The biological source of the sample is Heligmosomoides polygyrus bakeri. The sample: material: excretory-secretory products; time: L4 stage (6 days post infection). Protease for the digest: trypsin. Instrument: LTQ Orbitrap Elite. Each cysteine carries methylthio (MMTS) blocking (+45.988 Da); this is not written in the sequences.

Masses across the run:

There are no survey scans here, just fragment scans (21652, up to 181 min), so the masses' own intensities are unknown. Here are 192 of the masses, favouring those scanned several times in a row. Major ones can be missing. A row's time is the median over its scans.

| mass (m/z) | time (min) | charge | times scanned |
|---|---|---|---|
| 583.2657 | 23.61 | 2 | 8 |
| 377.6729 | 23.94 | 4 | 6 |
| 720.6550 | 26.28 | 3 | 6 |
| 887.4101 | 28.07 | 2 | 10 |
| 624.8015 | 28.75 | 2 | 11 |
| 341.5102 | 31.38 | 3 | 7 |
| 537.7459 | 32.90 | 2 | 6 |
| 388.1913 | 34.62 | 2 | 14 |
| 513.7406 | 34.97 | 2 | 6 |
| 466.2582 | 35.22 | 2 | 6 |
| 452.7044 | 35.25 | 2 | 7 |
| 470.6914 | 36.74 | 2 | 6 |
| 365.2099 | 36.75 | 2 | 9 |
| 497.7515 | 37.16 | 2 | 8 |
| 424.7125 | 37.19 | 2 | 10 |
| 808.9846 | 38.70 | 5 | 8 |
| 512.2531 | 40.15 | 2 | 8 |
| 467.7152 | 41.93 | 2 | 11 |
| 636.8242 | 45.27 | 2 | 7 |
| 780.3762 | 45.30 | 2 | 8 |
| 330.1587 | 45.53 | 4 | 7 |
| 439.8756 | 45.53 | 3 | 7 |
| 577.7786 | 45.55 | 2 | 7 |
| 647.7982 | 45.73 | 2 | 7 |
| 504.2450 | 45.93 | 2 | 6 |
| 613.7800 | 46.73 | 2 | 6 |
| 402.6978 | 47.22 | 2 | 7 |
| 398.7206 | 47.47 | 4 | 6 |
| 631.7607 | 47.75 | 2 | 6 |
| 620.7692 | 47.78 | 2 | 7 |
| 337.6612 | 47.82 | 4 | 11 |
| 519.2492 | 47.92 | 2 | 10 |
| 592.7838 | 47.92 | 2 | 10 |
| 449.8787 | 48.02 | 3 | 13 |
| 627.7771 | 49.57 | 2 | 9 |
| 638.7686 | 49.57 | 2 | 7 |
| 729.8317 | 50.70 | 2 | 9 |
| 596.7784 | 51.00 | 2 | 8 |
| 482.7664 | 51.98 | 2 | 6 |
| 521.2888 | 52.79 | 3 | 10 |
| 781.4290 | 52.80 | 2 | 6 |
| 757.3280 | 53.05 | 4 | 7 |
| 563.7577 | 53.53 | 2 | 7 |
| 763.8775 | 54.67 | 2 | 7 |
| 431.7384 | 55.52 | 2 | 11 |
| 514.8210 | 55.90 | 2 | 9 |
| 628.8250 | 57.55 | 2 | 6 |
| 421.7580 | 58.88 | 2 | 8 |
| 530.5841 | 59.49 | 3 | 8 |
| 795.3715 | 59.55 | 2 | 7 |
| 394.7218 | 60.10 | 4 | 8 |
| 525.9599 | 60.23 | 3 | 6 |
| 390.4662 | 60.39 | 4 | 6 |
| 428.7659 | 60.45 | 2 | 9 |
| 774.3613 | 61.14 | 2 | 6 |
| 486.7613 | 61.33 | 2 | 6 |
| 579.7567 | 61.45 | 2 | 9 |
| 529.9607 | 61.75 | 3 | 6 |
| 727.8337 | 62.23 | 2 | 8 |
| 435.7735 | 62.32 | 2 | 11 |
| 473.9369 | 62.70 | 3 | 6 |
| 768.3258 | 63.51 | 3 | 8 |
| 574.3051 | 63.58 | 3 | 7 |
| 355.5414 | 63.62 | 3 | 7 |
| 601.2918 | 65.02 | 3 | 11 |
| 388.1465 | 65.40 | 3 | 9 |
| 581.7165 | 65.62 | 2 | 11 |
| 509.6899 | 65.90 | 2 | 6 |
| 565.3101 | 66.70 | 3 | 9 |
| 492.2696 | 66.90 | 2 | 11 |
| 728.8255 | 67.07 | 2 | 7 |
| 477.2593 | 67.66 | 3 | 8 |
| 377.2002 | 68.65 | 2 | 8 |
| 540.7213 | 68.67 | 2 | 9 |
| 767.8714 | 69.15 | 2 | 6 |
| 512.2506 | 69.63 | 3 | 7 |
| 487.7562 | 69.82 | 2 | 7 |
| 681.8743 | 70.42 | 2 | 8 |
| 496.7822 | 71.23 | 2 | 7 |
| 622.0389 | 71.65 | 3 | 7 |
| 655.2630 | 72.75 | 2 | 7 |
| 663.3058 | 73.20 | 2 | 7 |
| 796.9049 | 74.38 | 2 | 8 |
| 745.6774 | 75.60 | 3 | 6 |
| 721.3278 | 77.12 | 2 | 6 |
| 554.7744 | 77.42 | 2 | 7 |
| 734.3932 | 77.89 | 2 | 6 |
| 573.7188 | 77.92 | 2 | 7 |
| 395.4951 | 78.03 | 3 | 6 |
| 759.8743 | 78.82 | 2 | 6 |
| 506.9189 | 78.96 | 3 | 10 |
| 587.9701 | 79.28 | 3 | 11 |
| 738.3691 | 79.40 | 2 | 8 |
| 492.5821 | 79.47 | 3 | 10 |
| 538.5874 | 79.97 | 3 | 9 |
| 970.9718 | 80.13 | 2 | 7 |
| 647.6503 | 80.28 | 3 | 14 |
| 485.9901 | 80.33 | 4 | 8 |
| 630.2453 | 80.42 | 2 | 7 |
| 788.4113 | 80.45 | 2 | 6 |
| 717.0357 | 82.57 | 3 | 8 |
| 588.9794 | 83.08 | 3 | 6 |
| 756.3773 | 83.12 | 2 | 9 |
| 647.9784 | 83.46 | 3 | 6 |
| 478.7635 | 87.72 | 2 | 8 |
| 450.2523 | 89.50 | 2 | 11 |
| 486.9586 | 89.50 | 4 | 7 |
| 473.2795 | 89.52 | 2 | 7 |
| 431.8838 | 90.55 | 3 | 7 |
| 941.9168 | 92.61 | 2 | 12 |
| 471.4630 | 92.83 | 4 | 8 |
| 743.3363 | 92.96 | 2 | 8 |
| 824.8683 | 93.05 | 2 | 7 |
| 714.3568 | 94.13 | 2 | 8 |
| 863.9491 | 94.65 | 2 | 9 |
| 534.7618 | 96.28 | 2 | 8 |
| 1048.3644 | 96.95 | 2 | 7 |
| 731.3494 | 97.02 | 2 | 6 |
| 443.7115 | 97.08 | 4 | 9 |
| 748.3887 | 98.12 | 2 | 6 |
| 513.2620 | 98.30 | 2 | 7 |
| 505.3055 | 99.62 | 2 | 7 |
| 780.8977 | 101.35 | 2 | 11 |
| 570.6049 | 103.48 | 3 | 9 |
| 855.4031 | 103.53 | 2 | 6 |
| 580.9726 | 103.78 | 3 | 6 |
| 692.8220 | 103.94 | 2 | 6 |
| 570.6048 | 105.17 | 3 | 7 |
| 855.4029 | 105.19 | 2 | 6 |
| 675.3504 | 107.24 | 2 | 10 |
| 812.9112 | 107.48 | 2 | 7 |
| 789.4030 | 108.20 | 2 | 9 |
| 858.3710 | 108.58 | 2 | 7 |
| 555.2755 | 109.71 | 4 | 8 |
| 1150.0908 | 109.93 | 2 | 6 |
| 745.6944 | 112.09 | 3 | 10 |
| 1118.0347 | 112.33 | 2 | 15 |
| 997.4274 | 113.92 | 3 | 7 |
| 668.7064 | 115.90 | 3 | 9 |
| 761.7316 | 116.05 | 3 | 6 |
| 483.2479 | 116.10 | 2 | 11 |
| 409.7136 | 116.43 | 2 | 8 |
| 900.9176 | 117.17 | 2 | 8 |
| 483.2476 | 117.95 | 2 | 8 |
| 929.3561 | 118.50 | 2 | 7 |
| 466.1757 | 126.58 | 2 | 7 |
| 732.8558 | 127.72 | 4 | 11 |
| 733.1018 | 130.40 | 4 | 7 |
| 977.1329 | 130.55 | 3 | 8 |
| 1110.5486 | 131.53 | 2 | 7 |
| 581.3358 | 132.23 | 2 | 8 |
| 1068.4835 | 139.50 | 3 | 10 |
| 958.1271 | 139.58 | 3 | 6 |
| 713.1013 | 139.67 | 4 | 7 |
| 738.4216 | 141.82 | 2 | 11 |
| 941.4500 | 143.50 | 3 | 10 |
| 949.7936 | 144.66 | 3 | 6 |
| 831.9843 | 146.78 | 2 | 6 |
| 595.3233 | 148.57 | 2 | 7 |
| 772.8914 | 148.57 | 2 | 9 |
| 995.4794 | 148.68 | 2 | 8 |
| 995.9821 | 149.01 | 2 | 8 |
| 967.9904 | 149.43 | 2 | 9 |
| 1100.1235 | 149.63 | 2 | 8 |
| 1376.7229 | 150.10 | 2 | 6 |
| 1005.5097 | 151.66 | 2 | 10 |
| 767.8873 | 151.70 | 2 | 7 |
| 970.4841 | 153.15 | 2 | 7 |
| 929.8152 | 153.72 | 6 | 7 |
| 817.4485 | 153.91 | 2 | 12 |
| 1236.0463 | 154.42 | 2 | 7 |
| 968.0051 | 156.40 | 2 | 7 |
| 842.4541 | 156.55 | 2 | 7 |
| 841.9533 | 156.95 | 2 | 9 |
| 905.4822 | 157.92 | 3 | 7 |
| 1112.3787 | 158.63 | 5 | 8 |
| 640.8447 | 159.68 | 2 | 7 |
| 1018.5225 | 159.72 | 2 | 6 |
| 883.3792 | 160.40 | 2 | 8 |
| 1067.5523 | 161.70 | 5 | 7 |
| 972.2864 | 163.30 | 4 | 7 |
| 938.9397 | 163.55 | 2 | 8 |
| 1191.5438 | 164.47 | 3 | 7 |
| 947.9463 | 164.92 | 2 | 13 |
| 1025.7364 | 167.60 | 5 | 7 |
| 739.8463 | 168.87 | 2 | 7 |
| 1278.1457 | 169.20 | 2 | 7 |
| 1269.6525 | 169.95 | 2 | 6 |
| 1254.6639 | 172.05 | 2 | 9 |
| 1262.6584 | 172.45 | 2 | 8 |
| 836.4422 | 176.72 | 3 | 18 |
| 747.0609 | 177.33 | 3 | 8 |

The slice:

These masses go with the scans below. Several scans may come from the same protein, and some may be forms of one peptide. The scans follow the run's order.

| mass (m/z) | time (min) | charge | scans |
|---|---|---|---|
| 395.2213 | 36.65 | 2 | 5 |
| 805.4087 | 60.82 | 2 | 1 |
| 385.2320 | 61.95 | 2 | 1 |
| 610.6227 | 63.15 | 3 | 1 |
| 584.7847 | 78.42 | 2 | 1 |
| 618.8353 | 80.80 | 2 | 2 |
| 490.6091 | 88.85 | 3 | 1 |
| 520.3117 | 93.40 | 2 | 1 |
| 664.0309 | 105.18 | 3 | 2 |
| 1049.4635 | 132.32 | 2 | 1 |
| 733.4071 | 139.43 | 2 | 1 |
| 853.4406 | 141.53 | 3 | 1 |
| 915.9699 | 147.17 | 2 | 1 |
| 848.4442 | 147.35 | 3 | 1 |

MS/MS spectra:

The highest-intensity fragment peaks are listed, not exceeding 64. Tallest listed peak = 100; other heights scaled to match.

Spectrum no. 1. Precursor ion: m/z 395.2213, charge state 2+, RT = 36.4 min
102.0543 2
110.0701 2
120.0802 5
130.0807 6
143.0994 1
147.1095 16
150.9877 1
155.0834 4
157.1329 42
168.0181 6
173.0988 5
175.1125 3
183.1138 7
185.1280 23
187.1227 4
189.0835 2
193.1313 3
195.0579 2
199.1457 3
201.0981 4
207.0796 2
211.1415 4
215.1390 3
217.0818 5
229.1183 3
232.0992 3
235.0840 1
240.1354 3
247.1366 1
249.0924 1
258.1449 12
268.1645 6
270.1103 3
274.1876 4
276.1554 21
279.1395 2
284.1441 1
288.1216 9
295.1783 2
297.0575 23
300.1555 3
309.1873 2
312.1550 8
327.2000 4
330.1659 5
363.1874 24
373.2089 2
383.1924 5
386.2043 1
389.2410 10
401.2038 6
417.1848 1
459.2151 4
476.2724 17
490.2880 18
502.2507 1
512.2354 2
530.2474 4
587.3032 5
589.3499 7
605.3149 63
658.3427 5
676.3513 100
Peak annotations:
mz,ion
276.1554,y2+ +EK
389.2410,y3+ +L
490.2880,y4+ +T
605.3149,y5+ +D
676.3513,y6+ +A
185.1280,b2+ +LA
300.1555,b3+ +D
401.2038,b4+ +T
258.1449,y2-H2O+
587.3032,y5-H2O+
658.3427,y6-H2O+
330.1659,y6-NH3++
383.1924,b4-H2O+
157.1329,a2+
373.2089,a4+
215.1390,int(TL)
217.0818,int(DT)
270.1103,int(ADT-H2O)
288.1216,int(ADT)
102.0543,imm(E)
Top hit: LADTLEK (near certain, 99%)

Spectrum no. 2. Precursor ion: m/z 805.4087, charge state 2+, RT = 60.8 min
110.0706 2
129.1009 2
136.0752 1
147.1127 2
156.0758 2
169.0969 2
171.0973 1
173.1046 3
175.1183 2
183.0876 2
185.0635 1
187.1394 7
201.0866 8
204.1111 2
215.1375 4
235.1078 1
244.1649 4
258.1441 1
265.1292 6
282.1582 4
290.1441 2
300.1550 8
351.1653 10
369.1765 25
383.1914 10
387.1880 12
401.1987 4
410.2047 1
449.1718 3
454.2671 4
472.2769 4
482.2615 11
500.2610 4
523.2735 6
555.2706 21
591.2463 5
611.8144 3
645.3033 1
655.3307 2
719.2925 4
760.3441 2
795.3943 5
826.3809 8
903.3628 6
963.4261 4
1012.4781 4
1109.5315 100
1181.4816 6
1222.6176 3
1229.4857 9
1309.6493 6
Peak annotations:
mz,ion
175.1183,y1+ +R
523.2735,y4+ +PNH
826.3809,y7+ +SSE
1012.4781,y9+ +SV
1109.5315,y10+ +P
555.2706,y10++
1222.6176,y11+ +I
611.8144,y11++
1309.6493,y12+ +S
655.3307,y12++
201.0866,b2+ +EA
300.1550,b3+ +V
387.1880,b4+ +S
369.1765,b4-H2O+
482.2615,b5-H2O+
258.1441,int(AVS)
110.0706,imm(H)
Top hit: EAVSIPSVSSEPNHR isolated at M+1 (very likely, 90%)

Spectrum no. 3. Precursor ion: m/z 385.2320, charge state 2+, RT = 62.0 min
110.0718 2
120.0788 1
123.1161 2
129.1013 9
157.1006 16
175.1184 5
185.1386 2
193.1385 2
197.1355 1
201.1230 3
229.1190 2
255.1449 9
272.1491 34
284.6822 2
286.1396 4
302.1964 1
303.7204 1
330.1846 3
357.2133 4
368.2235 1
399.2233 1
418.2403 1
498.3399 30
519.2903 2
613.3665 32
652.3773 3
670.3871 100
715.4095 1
Peak annotations:
mz,ion
175.1184,y1+ +R
498.3399,y4+ +LLP
613.3665,y5+ +D
670.3871,y6+ +G
255.1449,y2-NH3+
368.2235,y3-NH3+
652.3773,y6-H2O+
129.1013,a2+
201.1230,int(DL-CO)
229.1190,int(DL)
286.1396,int(GDL)
399.2233,int(GDLL)
Top hit: VGDLLPR (very likely, 85%); or another sequence or form (long shot, 15%)

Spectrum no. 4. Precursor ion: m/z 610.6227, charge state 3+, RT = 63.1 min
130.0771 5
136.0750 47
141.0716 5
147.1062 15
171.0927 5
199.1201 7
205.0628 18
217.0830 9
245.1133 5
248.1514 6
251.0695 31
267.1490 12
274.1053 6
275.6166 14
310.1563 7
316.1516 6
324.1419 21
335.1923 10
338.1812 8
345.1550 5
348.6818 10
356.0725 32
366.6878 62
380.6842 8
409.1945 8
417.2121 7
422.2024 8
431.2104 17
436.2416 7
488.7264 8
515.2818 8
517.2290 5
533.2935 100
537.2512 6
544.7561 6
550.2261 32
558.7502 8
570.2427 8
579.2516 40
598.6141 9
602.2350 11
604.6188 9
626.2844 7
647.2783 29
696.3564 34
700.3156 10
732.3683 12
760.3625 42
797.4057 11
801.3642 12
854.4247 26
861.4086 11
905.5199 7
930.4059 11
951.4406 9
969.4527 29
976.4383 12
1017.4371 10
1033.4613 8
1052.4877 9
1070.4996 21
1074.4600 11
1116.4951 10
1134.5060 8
Peak annotations:
mz,ion
335.1923,y3+ +STK
436.2416,y4+ +T
533.2935,y5+ +P
267.1490,y5++
696.3564,y6+ +Y
348.6818,y6++
797.4057,y7+ +T
854.4247,y8+ +G
969.4527,y9+ +D
1070.4996,y10+ +T
550.2261,b4+
275.6166,b4++
647.2783,b5+ +P
324.1419,b5++
760.3625,b6+ +L
380.6842,b6++
861.4086,b7+ +T
431.2104,b7++
976.4383,b8+ +D
488.7264,b8++
1033.4613,b9+ +G
517.2290,b9++
1134.5060,b10+ +T
515.2818,y5-H2O+
951.4406,y9-H2O+
1052.4877,y10-H2O+
422.2024,b7-H2O++
1116.4951,b10-H2O+
558.7502,b10-H2O++
732.3683,a6+
604.6188,precursor-H2O+++
217.0830,int(TD)
274.1053,int(TDG)
136.0750,imm(Y)
Top hit: YDRDPLTDGTYPTSTK (near certain, 99%)

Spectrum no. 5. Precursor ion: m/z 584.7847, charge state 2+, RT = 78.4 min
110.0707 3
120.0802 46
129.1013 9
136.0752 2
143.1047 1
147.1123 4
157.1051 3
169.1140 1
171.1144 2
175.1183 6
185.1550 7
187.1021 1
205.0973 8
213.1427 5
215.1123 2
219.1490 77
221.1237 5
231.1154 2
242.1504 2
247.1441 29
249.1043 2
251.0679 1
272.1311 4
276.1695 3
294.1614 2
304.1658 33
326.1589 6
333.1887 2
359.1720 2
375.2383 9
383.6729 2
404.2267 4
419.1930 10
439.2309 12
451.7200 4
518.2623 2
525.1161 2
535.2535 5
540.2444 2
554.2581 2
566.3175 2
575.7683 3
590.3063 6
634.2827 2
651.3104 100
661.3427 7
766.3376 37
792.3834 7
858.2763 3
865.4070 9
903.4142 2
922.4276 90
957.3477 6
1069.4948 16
Peak annotations:
mz,ion
175.1183,y1+ +R
276.1695,y2+ +T
439.2309,y3+ +Y
554.2581,y4+ +D
651.3104,y5+ +P
326.1589,y5++
766.3376,y6+ +D
383.6729,y6++
865.4070,y7+ +V
922.4276,y8+ +G
1069.4948,y9+ +F
535.2535,y9++
247.1441,b2+ +VF
304.1658,b3+ +G
518.2623,b5+ +VD
634.2827,y5-NH3+
219.1490,a2+
205.0973,int(FG)
419.1930,int(FGVD)
120.0802,imm(F)
136.0752,imm(Y)
Top hit: VFGVDPDYTR (near certain, 99%)

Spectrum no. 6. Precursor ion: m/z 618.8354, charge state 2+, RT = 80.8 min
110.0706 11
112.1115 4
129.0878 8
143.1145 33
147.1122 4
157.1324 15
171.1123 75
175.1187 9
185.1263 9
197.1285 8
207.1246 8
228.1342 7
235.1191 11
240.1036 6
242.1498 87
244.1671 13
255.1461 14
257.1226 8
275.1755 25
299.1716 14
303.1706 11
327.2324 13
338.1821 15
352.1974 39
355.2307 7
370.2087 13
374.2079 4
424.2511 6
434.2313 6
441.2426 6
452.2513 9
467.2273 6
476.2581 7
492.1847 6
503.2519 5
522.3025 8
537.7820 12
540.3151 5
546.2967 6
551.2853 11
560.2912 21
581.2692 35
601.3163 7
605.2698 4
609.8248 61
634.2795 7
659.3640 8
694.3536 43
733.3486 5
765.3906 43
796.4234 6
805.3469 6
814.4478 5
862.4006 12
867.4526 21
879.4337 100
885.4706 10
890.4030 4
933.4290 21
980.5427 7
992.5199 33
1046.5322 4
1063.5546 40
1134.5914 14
Peak annotations:
mz,ion
255.1461,y2+ +HV
352.1974,y3+ +P
522.3025,y5+ +GL
659.3640,y6+ +H
796.4234,y7+ +H
867.4526,y8+ +A
434.2313,y8++
980.5427,y9+ +L
257.1226,b2+ +QQ
370.2087,b3+ +L
441.2426,b4+ +A
885.4706,b8+
560.2912,b10++ +PH
546.2967,y10-NH3++
551.2853,b10-H2O++
609.8248,precursor-H2O++
110.0706,imm(H)
Top hit: QQLAHHGLPHV (near certain, 99%)

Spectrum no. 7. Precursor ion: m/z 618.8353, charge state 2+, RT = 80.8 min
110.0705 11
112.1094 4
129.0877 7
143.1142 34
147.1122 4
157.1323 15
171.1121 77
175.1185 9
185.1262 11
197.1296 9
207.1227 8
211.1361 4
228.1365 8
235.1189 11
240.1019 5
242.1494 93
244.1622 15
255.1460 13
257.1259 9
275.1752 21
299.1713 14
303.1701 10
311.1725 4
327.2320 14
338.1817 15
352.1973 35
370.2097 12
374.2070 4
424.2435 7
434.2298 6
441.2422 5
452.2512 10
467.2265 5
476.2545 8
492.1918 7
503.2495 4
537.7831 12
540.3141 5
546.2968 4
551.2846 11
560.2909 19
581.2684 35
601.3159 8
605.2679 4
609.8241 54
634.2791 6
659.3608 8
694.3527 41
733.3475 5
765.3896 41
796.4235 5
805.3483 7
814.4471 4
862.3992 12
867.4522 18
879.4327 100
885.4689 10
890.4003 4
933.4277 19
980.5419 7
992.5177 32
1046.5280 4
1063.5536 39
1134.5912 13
Same precursor as scan 6 and at about the same time. Recurring here: that scan's b10++, y2+, y3+, y6+, y7+, y8+, y8++ and y9+.
Peak annotations:
mz,ion
255.1460,y2+ +HV
352.1973,y3+ +P
659.3608,y6+ +HGL
796.4235,y7+ +H
867.4522,y8+ +A
434.2298,y8++
980.5419,y9+ +L
257.1259,b2+ +QQ
370.2097,b3+ +L
441.2422,b4+ +A
885.4689,b8+
560.2909,b10++ +PH
546.2968,y10-NH3++
240.1019,b2-NH3+
551.2846,b10-H2O++
609.8241,precursor-H2O++
110.0705,imm(H)
Top hit: QQLAHHGLPHV (near certain, 99%)

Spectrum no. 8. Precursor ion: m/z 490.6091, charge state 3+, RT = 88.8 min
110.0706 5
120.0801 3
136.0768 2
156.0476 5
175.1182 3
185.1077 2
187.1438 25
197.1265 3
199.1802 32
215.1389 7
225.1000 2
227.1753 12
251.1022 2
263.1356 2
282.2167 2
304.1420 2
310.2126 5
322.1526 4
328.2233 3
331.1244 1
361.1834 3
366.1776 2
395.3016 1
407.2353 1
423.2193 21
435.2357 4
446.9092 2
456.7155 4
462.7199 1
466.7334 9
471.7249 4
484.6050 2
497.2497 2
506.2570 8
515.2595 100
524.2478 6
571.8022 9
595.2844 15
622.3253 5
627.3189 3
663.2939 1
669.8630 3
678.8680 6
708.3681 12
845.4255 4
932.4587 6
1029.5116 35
Peak annotations:
mz,ion
175.1182,y1+ +R
361.1834,y3+ +GE
524.2478,y4+ +Y
595.2844,y5+ +A
708.3681,y6+ +L
845.4255,y7+ +H
423.2193,y7++
932.4587,y8+ +S
466.7334,y8++
1029.5116,y9+ +P
515.2595,y9++
571.8022,y10++ +I
622.3253,y11++ +T
678.8680,y12++ +L
227.1753,b2+ +IL
328.2233,b3+ +T
506.2570,y9-H2O++
669.8630,y12-H2O++
310.2126,b3-H2O+
199.1802,a2+
484.6050,precursor-H2O+++
187.1438,int(LT-CO)
197.1265,int(LT-H2O)
215.1389,int(LT)
225.1000,int(SH)
304.1420,int(PSH-H2O)
322.1526,int(PSH)
435.2357,int(IPSH)
110.0706,imm(H)
136.0768,imm(Y)
Top hit: ILTIPSHLAYGER (near certain, 99%)

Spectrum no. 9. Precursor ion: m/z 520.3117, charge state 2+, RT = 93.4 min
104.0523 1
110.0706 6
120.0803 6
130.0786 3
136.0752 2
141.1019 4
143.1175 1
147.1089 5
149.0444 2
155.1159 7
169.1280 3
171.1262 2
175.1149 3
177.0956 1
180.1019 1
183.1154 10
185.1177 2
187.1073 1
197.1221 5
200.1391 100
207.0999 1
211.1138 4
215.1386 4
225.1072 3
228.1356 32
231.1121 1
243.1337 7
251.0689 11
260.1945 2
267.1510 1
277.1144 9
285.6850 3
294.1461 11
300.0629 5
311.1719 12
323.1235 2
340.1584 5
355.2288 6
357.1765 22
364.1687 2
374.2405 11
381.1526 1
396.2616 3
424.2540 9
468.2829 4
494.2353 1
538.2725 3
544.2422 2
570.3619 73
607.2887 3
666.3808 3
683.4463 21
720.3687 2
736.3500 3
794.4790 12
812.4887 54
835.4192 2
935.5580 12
Peak annotations:
mz,ion
260.1945,y2+ +LK
374.2405,y3+ +N
570.3619,y5+ +PV
285.6850,y5++
683.4463,y6+ +I
812.4887,y7+ +E
228.1356,b2+ +NI
357.1765,b3+ +E
666.3808,b6+ +IPV
794.4790,y7-H2O+
200.1391,a2+
215.1386,int(IE-CO)
243.1337,int(IE)
311.1719,int(PVN)
424.2540,int(IPVN)
Top hit: NIEIPVNLK (very likely, 95%)

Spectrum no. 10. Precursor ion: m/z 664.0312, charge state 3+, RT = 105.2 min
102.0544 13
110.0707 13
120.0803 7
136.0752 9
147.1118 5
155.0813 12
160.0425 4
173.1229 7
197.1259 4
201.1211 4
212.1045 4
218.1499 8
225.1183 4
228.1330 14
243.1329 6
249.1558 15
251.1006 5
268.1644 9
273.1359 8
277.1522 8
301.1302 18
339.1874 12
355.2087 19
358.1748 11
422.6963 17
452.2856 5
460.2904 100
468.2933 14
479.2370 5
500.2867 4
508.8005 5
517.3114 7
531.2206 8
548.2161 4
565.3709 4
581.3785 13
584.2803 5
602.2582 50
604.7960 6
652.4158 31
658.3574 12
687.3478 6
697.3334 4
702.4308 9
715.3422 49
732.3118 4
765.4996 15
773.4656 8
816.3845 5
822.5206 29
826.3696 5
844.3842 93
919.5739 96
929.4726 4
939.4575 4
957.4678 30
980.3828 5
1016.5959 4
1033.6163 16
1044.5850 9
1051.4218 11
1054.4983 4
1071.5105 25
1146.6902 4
Peak annotations:
mz,ion
147.1118,y1+ +K
218.1499,y2+ +A
355.2087,y3+ +H
468.2933,y4+ +L
581.3785,y5+ +I
652.4158,y6+ +A
765.4996,y7+ +L
822.5206,y8+ +G
919.5739,y9+ +P
460.2904,y9++
1033.6163,y10+ +N
517.3114,y10++
1146.6902,y11+ +L
301.1302,b2+ +HY
531.2206,b4+ +TE
602.2582,b5+ +A
715.3422,b6+ +I
358.1748,b6++
844.3842,b7+ +E
422.6963,b7++
957.4678,b8+ +L
479.2370,b8++
1071.5105,b9+ +N
201.1211,y2-NH3+
1016.5959,y10-NH3+
508.8005,y10-NH3++
697.3334,b6-H2O+
826.3696,b7-H2O+
939.4575,b8-H2O+
273.1359,a2+
687.3478,a6+
816.3845,a7+
929.4726,a8+
658.3574,precursor-NH3+++
155.0813,int(PG)
212.1045,int(NP)
228.1330,int(LN)
243.1329,int(IE)
268.1644,int(PGL)
452.2856,int(PGLAI)
565.3709,int(PGLAIL)
102.0544,imm(E)
110.0707,imm(H)
136.0752,imm(Y)
Top hit: HYTEAIELNPGLAILHAK (near certain, 99%)

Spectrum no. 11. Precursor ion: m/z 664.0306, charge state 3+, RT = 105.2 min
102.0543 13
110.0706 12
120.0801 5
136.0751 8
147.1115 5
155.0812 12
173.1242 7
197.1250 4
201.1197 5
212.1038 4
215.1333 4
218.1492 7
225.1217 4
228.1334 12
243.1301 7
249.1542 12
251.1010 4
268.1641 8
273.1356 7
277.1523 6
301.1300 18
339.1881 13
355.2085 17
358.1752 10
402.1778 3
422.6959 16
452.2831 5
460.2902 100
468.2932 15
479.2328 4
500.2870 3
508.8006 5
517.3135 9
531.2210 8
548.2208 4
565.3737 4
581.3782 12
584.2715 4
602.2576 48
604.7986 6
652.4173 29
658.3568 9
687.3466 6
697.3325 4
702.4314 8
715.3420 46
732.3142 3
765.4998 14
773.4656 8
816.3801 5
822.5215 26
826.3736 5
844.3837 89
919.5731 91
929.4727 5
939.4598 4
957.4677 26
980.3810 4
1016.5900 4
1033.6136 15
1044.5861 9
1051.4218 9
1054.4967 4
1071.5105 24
The same precursor as scan 10 and at about the same time. The peaks in common include that scan's y5+, y6+, y7+, y8+, y9+, y9++, y10+ and y10++.
Peak annotations:
mz,ion
147.1115,y1+ +K
218.1492,y2+ +A
355.2085,y3+ +H
468.2932,y4+ +L
581.3782,y5+ +I
652.4173,y6+ +A
765.4998,y7+ +L
822.5215,y8+ +G
919.5731,y9+ +P
460.2902,y9++
1033.6136,y10+ +N
517.3135,y10++
301.1300,b2+ +HY
402.1778,b3+ +T
531.2210,b4+ +E
602.2576,b5+ +A
715.3420,b6+ +I
358.1752,b6++
844.3837,b7+ +E
422.6959,b7++
957.4677,b8+ +L
479.2328,b8++
1071.5105,b9+ +N
1016.5900,y10-NH3+
508.8006,y10-NH3++
697.3325,b6-H2O+
826.3736,b7-H2O+
939.4598,b8-H2O+
273.1356,a2+
687.3466,a6+
929.4727,a8+
658.3568,precursor-NH3+++
155.0812,int(PG)
212.1038,int(NP)
228.1334,int(LN)
268.1641,int(PGL)
565.3737,int(PGLAIL)
102.0543,imm(E)
110.0706,imm(H)
136.0751,imm(Y)
Top hit: HYTEAIELNPGLAILHAK (near certain, 99%)

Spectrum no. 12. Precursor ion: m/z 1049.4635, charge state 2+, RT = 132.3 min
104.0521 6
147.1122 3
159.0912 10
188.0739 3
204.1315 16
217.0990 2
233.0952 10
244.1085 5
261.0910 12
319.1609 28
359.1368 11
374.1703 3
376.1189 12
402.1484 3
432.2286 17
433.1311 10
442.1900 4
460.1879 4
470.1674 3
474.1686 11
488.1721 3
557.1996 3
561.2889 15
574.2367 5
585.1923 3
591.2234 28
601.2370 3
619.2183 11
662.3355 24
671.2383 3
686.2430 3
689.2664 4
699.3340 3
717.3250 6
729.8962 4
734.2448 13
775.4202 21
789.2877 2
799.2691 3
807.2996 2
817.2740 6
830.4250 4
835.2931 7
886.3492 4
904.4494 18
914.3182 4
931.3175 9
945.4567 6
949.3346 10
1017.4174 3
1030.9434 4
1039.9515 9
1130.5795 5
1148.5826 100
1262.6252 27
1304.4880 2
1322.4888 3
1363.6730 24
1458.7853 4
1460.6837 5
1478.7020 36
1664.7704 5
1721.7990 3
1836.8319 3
Peak annotations:
mz,ion
147.1122,y1+ +K
204.1315,y2+ +G
319.1609,y3+ +D
561.2889,y5+ +EI
662.3355,y6+ +T
775.4202,y7+ +L
1148.5826,y10+ +PFE
1262.6252,y11+ +N
1363.6730,y12+ +T
1478.7020,y13+ +D
1664.7704,y14+ +W
1721.7990,y15+ +G
1836.8319,y16+ +D
261.0910,b2+ +ME
376.1189,b3+ +D
619.2183,b5+ +GW
734.2448,b6+ +D
835.2931,b7+ +T
949.3346,b8+ +N
1322.4888,b11+ +PFE
1130.5795,y10-H2O+
1460.6837,y13-H2O+
817.2740,b7-H2O+
931.3175,b8-H2O+
1304.4880,b11-H2O+
233.0952,a2+
591.2234,a5+
807.2996,a7+
1039.9515,precursor-H2O++
244.1085,int(GW)
359.1368,int(DGW)
374.1703,int(PFE)
104.0521,imm(M)
159.0912,imm(W)
Top hit: MEDGWDTNPFELTEIDGK isolated at M+1 (near certain, 99%)

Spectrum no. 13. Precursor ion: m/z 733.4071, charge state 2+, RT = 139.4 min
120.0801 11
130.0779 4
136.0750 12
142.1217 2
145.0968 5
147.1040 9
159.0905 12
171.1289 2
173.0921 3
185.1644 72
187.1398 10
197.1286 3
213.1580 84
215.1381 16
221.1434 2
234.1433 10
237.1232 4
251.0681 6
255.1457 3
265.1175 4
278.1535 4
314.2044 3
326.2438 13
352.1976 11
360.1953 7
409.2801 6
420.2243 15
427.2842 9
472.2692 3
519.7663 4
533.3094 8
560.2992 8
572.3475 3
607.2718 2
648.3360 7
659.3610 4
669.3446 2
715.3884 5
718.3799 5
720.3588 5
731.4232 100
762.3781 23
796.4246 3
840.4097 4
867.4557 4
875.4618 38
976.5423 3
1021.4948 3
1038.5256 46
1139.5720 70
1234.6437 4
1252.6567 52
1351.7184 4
Peak annotations:
mz,ion
234.1433,y2+ +SK
420.2243,y3+ +W
533.3094,y4+ +L
648.3360,y5+ +D
762.3781,y6+ +N
875.4618,y7+ +L
1038.5256,y8+ +Y
519.7663,y8++
1139.5720,y9+ +T
1252.6567,y10+ +I
1351.7184,y11+ +V
213.1580,b2+ +LV
326.2438,b3+ +I
1021.4948,y8-NH3+
1234.6437,y10-H2O+
409.2801,b4-H2O+
572.3475,b5-H2O+
185.1644,a2+
197.1286,int(IT-H2O)
215.1381,int(IT)
237.1232,int(TY-CO)
265.1175,int(TY)
136.0750,imm(Y)
159.0905,imm(W)
Top hit: LVITYLNDLWSK isolated at M+1 (near certain, 99%)

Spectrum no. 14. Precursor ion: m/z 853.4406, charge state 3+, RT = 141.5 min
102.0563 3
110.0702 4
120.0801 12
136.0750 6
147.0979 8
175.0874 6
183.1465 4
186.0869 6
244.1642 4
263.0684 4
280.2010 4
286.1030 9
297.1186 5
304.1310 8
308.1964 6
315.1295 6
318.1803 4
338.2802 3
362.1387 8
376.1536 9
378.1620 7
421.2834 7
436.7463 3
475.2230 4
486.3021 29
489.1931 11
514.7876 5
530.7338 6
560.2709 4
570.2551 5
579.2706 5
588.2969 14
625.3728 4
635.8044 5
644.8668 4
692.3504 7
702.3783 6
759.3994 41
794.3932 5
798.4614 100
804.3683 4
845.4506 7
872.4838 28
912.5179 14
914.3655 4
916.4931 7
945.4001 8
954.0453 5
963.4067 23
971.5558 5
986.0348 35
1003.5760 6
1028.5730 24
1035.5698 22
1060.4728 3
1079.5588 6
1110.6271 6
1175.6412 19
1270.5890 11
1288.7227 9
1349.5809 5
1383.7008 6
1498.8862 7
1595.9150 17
Peak annotations:
mz,ion
486.3021,y4+
702.3783,y6+ +TD
759.3994,y7+ +G
872.4838,y8+ +L
436.7463,y8++
971.5558,y9+ +V
1028.5730,y10+ +G
514.7876,y10++
1175.6412,y11+ +F
1288.7227,y12+ +L
644.8668,y12++
1595.9150,y15+ +PPI
798.4614,y15++
912.5179,y17++ +DL
986.0348,y18++ +M(ox)
1035.5698,y19++ +V
489.1931,b5+
963.4067,b9+
1270.5890,b12+ +PPI
1003.5760,y19-CH4SO++
286.1030,b3-H2O+
570.2551,b6-H2O+
945.4001,b9-H2O+
186.0869,int(GQ)
263.0684,int(M(ox)D)
297.1186,int(EGQ-H2O)
308.1964,int(LPP)
315.1295,int(EGQ)
318.1803,int(LFG)
362.1387,int(VM(ox)D)
376.1536,int(M(ox)DL)
421.2834,int(LPPI)
475.2230,int(VM(ox)DL)
625.3728,int(PPILFG)
102.0563,imm(E)
120.0801,imm(F)
Top hit: SSEGQVM(ox)DLPPILFGVLGTDPNKK (near certain, 99%)

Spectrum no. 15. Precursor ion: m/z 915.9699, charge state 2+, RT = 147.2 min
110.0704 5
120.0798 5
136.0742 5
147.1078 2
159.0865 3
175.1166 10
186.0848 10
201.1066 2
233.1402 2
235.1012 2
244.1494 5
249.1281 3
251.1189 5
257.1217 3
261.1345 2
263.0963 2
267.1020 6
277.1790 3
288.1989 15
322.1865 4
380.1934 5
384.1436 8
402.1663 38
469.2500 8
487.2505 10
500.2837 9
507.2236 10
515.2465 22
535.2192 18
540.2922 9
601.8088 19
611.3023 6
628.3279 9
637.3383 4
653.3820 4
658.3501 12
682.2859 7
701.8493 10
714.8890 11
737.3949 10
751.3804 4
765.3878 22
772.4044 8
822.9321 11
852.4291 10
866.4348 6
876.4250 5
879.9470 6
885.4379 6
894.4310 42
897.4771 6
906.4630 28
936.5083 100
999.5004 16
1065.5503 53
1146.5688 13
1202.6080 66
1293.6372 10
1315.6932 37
Peak annotations:
mz,ion
175.1166,y1+ +R
322.1865,y2+ +F
469.2500,y3+ +F
540.2922,y4+ +A
653.3820,y5+ +L
936.5083,y7+ +PW
1065.5503,y8+ +E
1202.6080,y9+ +H
601.8088,y9++
1315.6932,y10+ +L
658.3501,y10++
714.8890,y11++ +I
772.4044,y12++ +D
822.9321,y13++ +T
879.9470,y14++ +N
186.0848,b2+ +AN
515.2465,b5+ +TDI
628.3279,b6+ +L
765.3878,b7+ +H
894.4310,b8+ +E
611.3023,b6-NH3+
876.4250,b8-H2O+
487.2505,a5+
737.3949,a7+
866.4348,a8+
906.4630,precursor-H2O++
380.1934,int(LHE)
110.0704,imm(H)
120.0798,imm(F)
Top hit: ANTDILHEPWLAFFR isolated at M+1 (near certain, 99%)

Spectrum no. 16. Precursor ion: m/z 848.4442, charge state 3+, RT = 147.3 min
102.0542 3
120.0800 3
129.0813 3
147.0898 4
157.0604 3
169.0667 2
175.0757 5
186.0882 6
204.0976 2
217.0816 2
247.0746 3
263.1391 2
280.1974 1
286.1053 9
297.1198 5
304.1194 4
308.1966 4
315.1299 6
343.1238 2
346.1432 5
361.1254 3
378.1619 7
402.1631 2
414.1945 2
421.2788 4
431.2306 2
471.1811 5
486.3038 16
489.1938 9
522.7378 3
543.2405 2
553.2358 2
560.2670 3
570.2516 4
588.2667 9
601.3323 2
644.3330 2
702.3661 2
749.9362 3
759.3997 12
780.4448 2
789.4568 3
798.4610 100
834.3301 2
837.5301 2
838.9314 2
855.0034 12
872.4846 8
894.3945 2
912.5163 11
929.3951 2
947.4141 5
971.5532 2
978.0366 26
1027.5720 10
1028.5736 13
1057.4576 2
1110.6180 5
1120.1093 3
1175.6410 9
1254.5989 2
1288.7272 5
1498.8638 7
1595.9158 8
Peak annotations:
mz,ion
486.3038,y4+
601.3323,y5+ +D
759.3997,y7+ +GT
872.4846,y8+ +L
971.5532,y9+ +V
1028.5736,y10+ +G
1175.6410,y11+ +F
1288.7272,y12+ +L
1498.8638,y14+ +PI
749.9362,y14++
1595.9158,y15+ +P
798.4610,y15++
855.0034,y16++ +L
912.5163,y17++ +D
978.0366,y18++ +M
1027.5720,y19++ +V
1120.1093,y21++ +GQ
489.1938,b5+
588.2667,b6+ +V
834.3301,b8+ +MD
947.4141,b9+ +L
1254.5989,b12+ +PPI
789.4568,y15-H2O++
157.0604,b2-H2O+
286.1053,b3-H2O+
343.1238,b4-H2O+
471.1811,b5-H2O+
570.2516,b6-H2O+
929.3951,b9-H2O+
560.2670,a6+
186.0882,int(GQ)
217.0816,int(SE)
247.0746,int(MD)
297.1198,int(EGQ-H2O)
308.1966,int(LPP)
315.1299,int(EGQ)
346.1432,int(VMD)
402.1631,int(SEGQ)
421.2788,int(LPPI)
102.0542,imm(E)
120.0800,imm(F)
Top hit: SSEGQVMDLPPILFGVLGTDPNKK isolated at M+1 (near certain, 99%)

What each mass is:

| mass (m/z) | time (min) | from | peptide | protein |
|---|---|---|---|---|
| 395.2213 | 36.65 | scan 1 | LADTLEK | Tudor domain-containing protein (A0A183G4X1) |
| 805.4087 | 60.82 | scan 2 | EAVSIPSVSSEPNHR isolated at M+1 | M20_dimer domain-containing protein (A0A183FV65) |
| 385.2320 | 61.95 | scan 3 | VGDLLPR | Tudor domain-containing protein (A0A183G4X1) |
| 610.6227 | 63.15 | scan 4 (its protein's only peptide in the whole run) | YDRDPLTDGTYPTSTK | Sushi domain-containing protein (A0A183F4D2) (rests on one peptide) |
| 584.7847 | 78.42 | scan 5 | VFGVDPDYTR | M20_dimer domain-containing protein (A0A183FV65) |
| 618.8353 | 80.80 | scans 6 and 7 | QQLAHHGLPHV | GLOBIN domain-containing protein (A0A183FNA3) |
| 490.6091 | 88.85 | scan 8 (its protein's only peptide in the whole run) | ILTIPSHLAYGER | peptidylprolyl isomerase (A0A183F8D9) (rests on one peptide) |
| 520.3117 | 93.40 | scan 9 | NIEIPVNLK | M20_dimer domain-containing protein (A0A183FV65) |
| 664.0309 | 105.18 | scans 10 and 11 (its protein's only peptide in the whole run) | HYTEAIELNPGLAILHAK | TPR_REGION domain-containing protein (A0A183FEC1) (rests on one peptide) |
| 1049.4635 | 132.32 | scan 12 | MEDGWDTNPFELTEIDGK isolated at M+1 | M20_dimer domain-containing protein (A0A183FV65) |
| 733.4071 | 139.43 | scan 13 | LVITYLNDLWSK isolated at M+1 | M20_dimer domain-containing protein (A0A183FV65) |
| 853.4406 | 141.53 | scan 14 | SSEGQVM(ox)DLPPILFGVLGTDPNKK | M20_dimer domain-containing protein (A0A183FV65) |
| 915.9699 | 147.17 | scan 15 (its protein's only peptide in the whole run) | ANTDILHEPWLAFFR isolated at M+1 | TPR_REGION domain-containing protein (A0A183FEC1) (rests on one peptide) |
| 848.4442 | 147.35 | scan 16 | SSEGQVMDLPPILFGVLGTDPNKK isolated at M+1 | M20_dimer domain-containing protein (A0A183FV65) |

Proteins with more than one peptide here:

- Scans 1 and 3: 2 peptides of Tudor domain-containing protein (A0A183G4X1). These scans cover residues 122-128 and 131-137 of its 179 residues.
- Scans 2, 5, 9, 12, 13, 14 and 16: 6 peptides of M20_dimer domain-containing protein (HPBE_LOCUS12163, A0A183FV65). These scans cover residues 28-42, 73-96, 111-128, 155-163, 360-371 and 408-417 of its 476 residues.
- Scans 10, 11 and 15: 2 peptides of TPR_REGION domain-containing protein (HPBE_LOCUS4711, A0A183FEC1). These scans cover residues 17-31 and 136-153 of its 193 residues.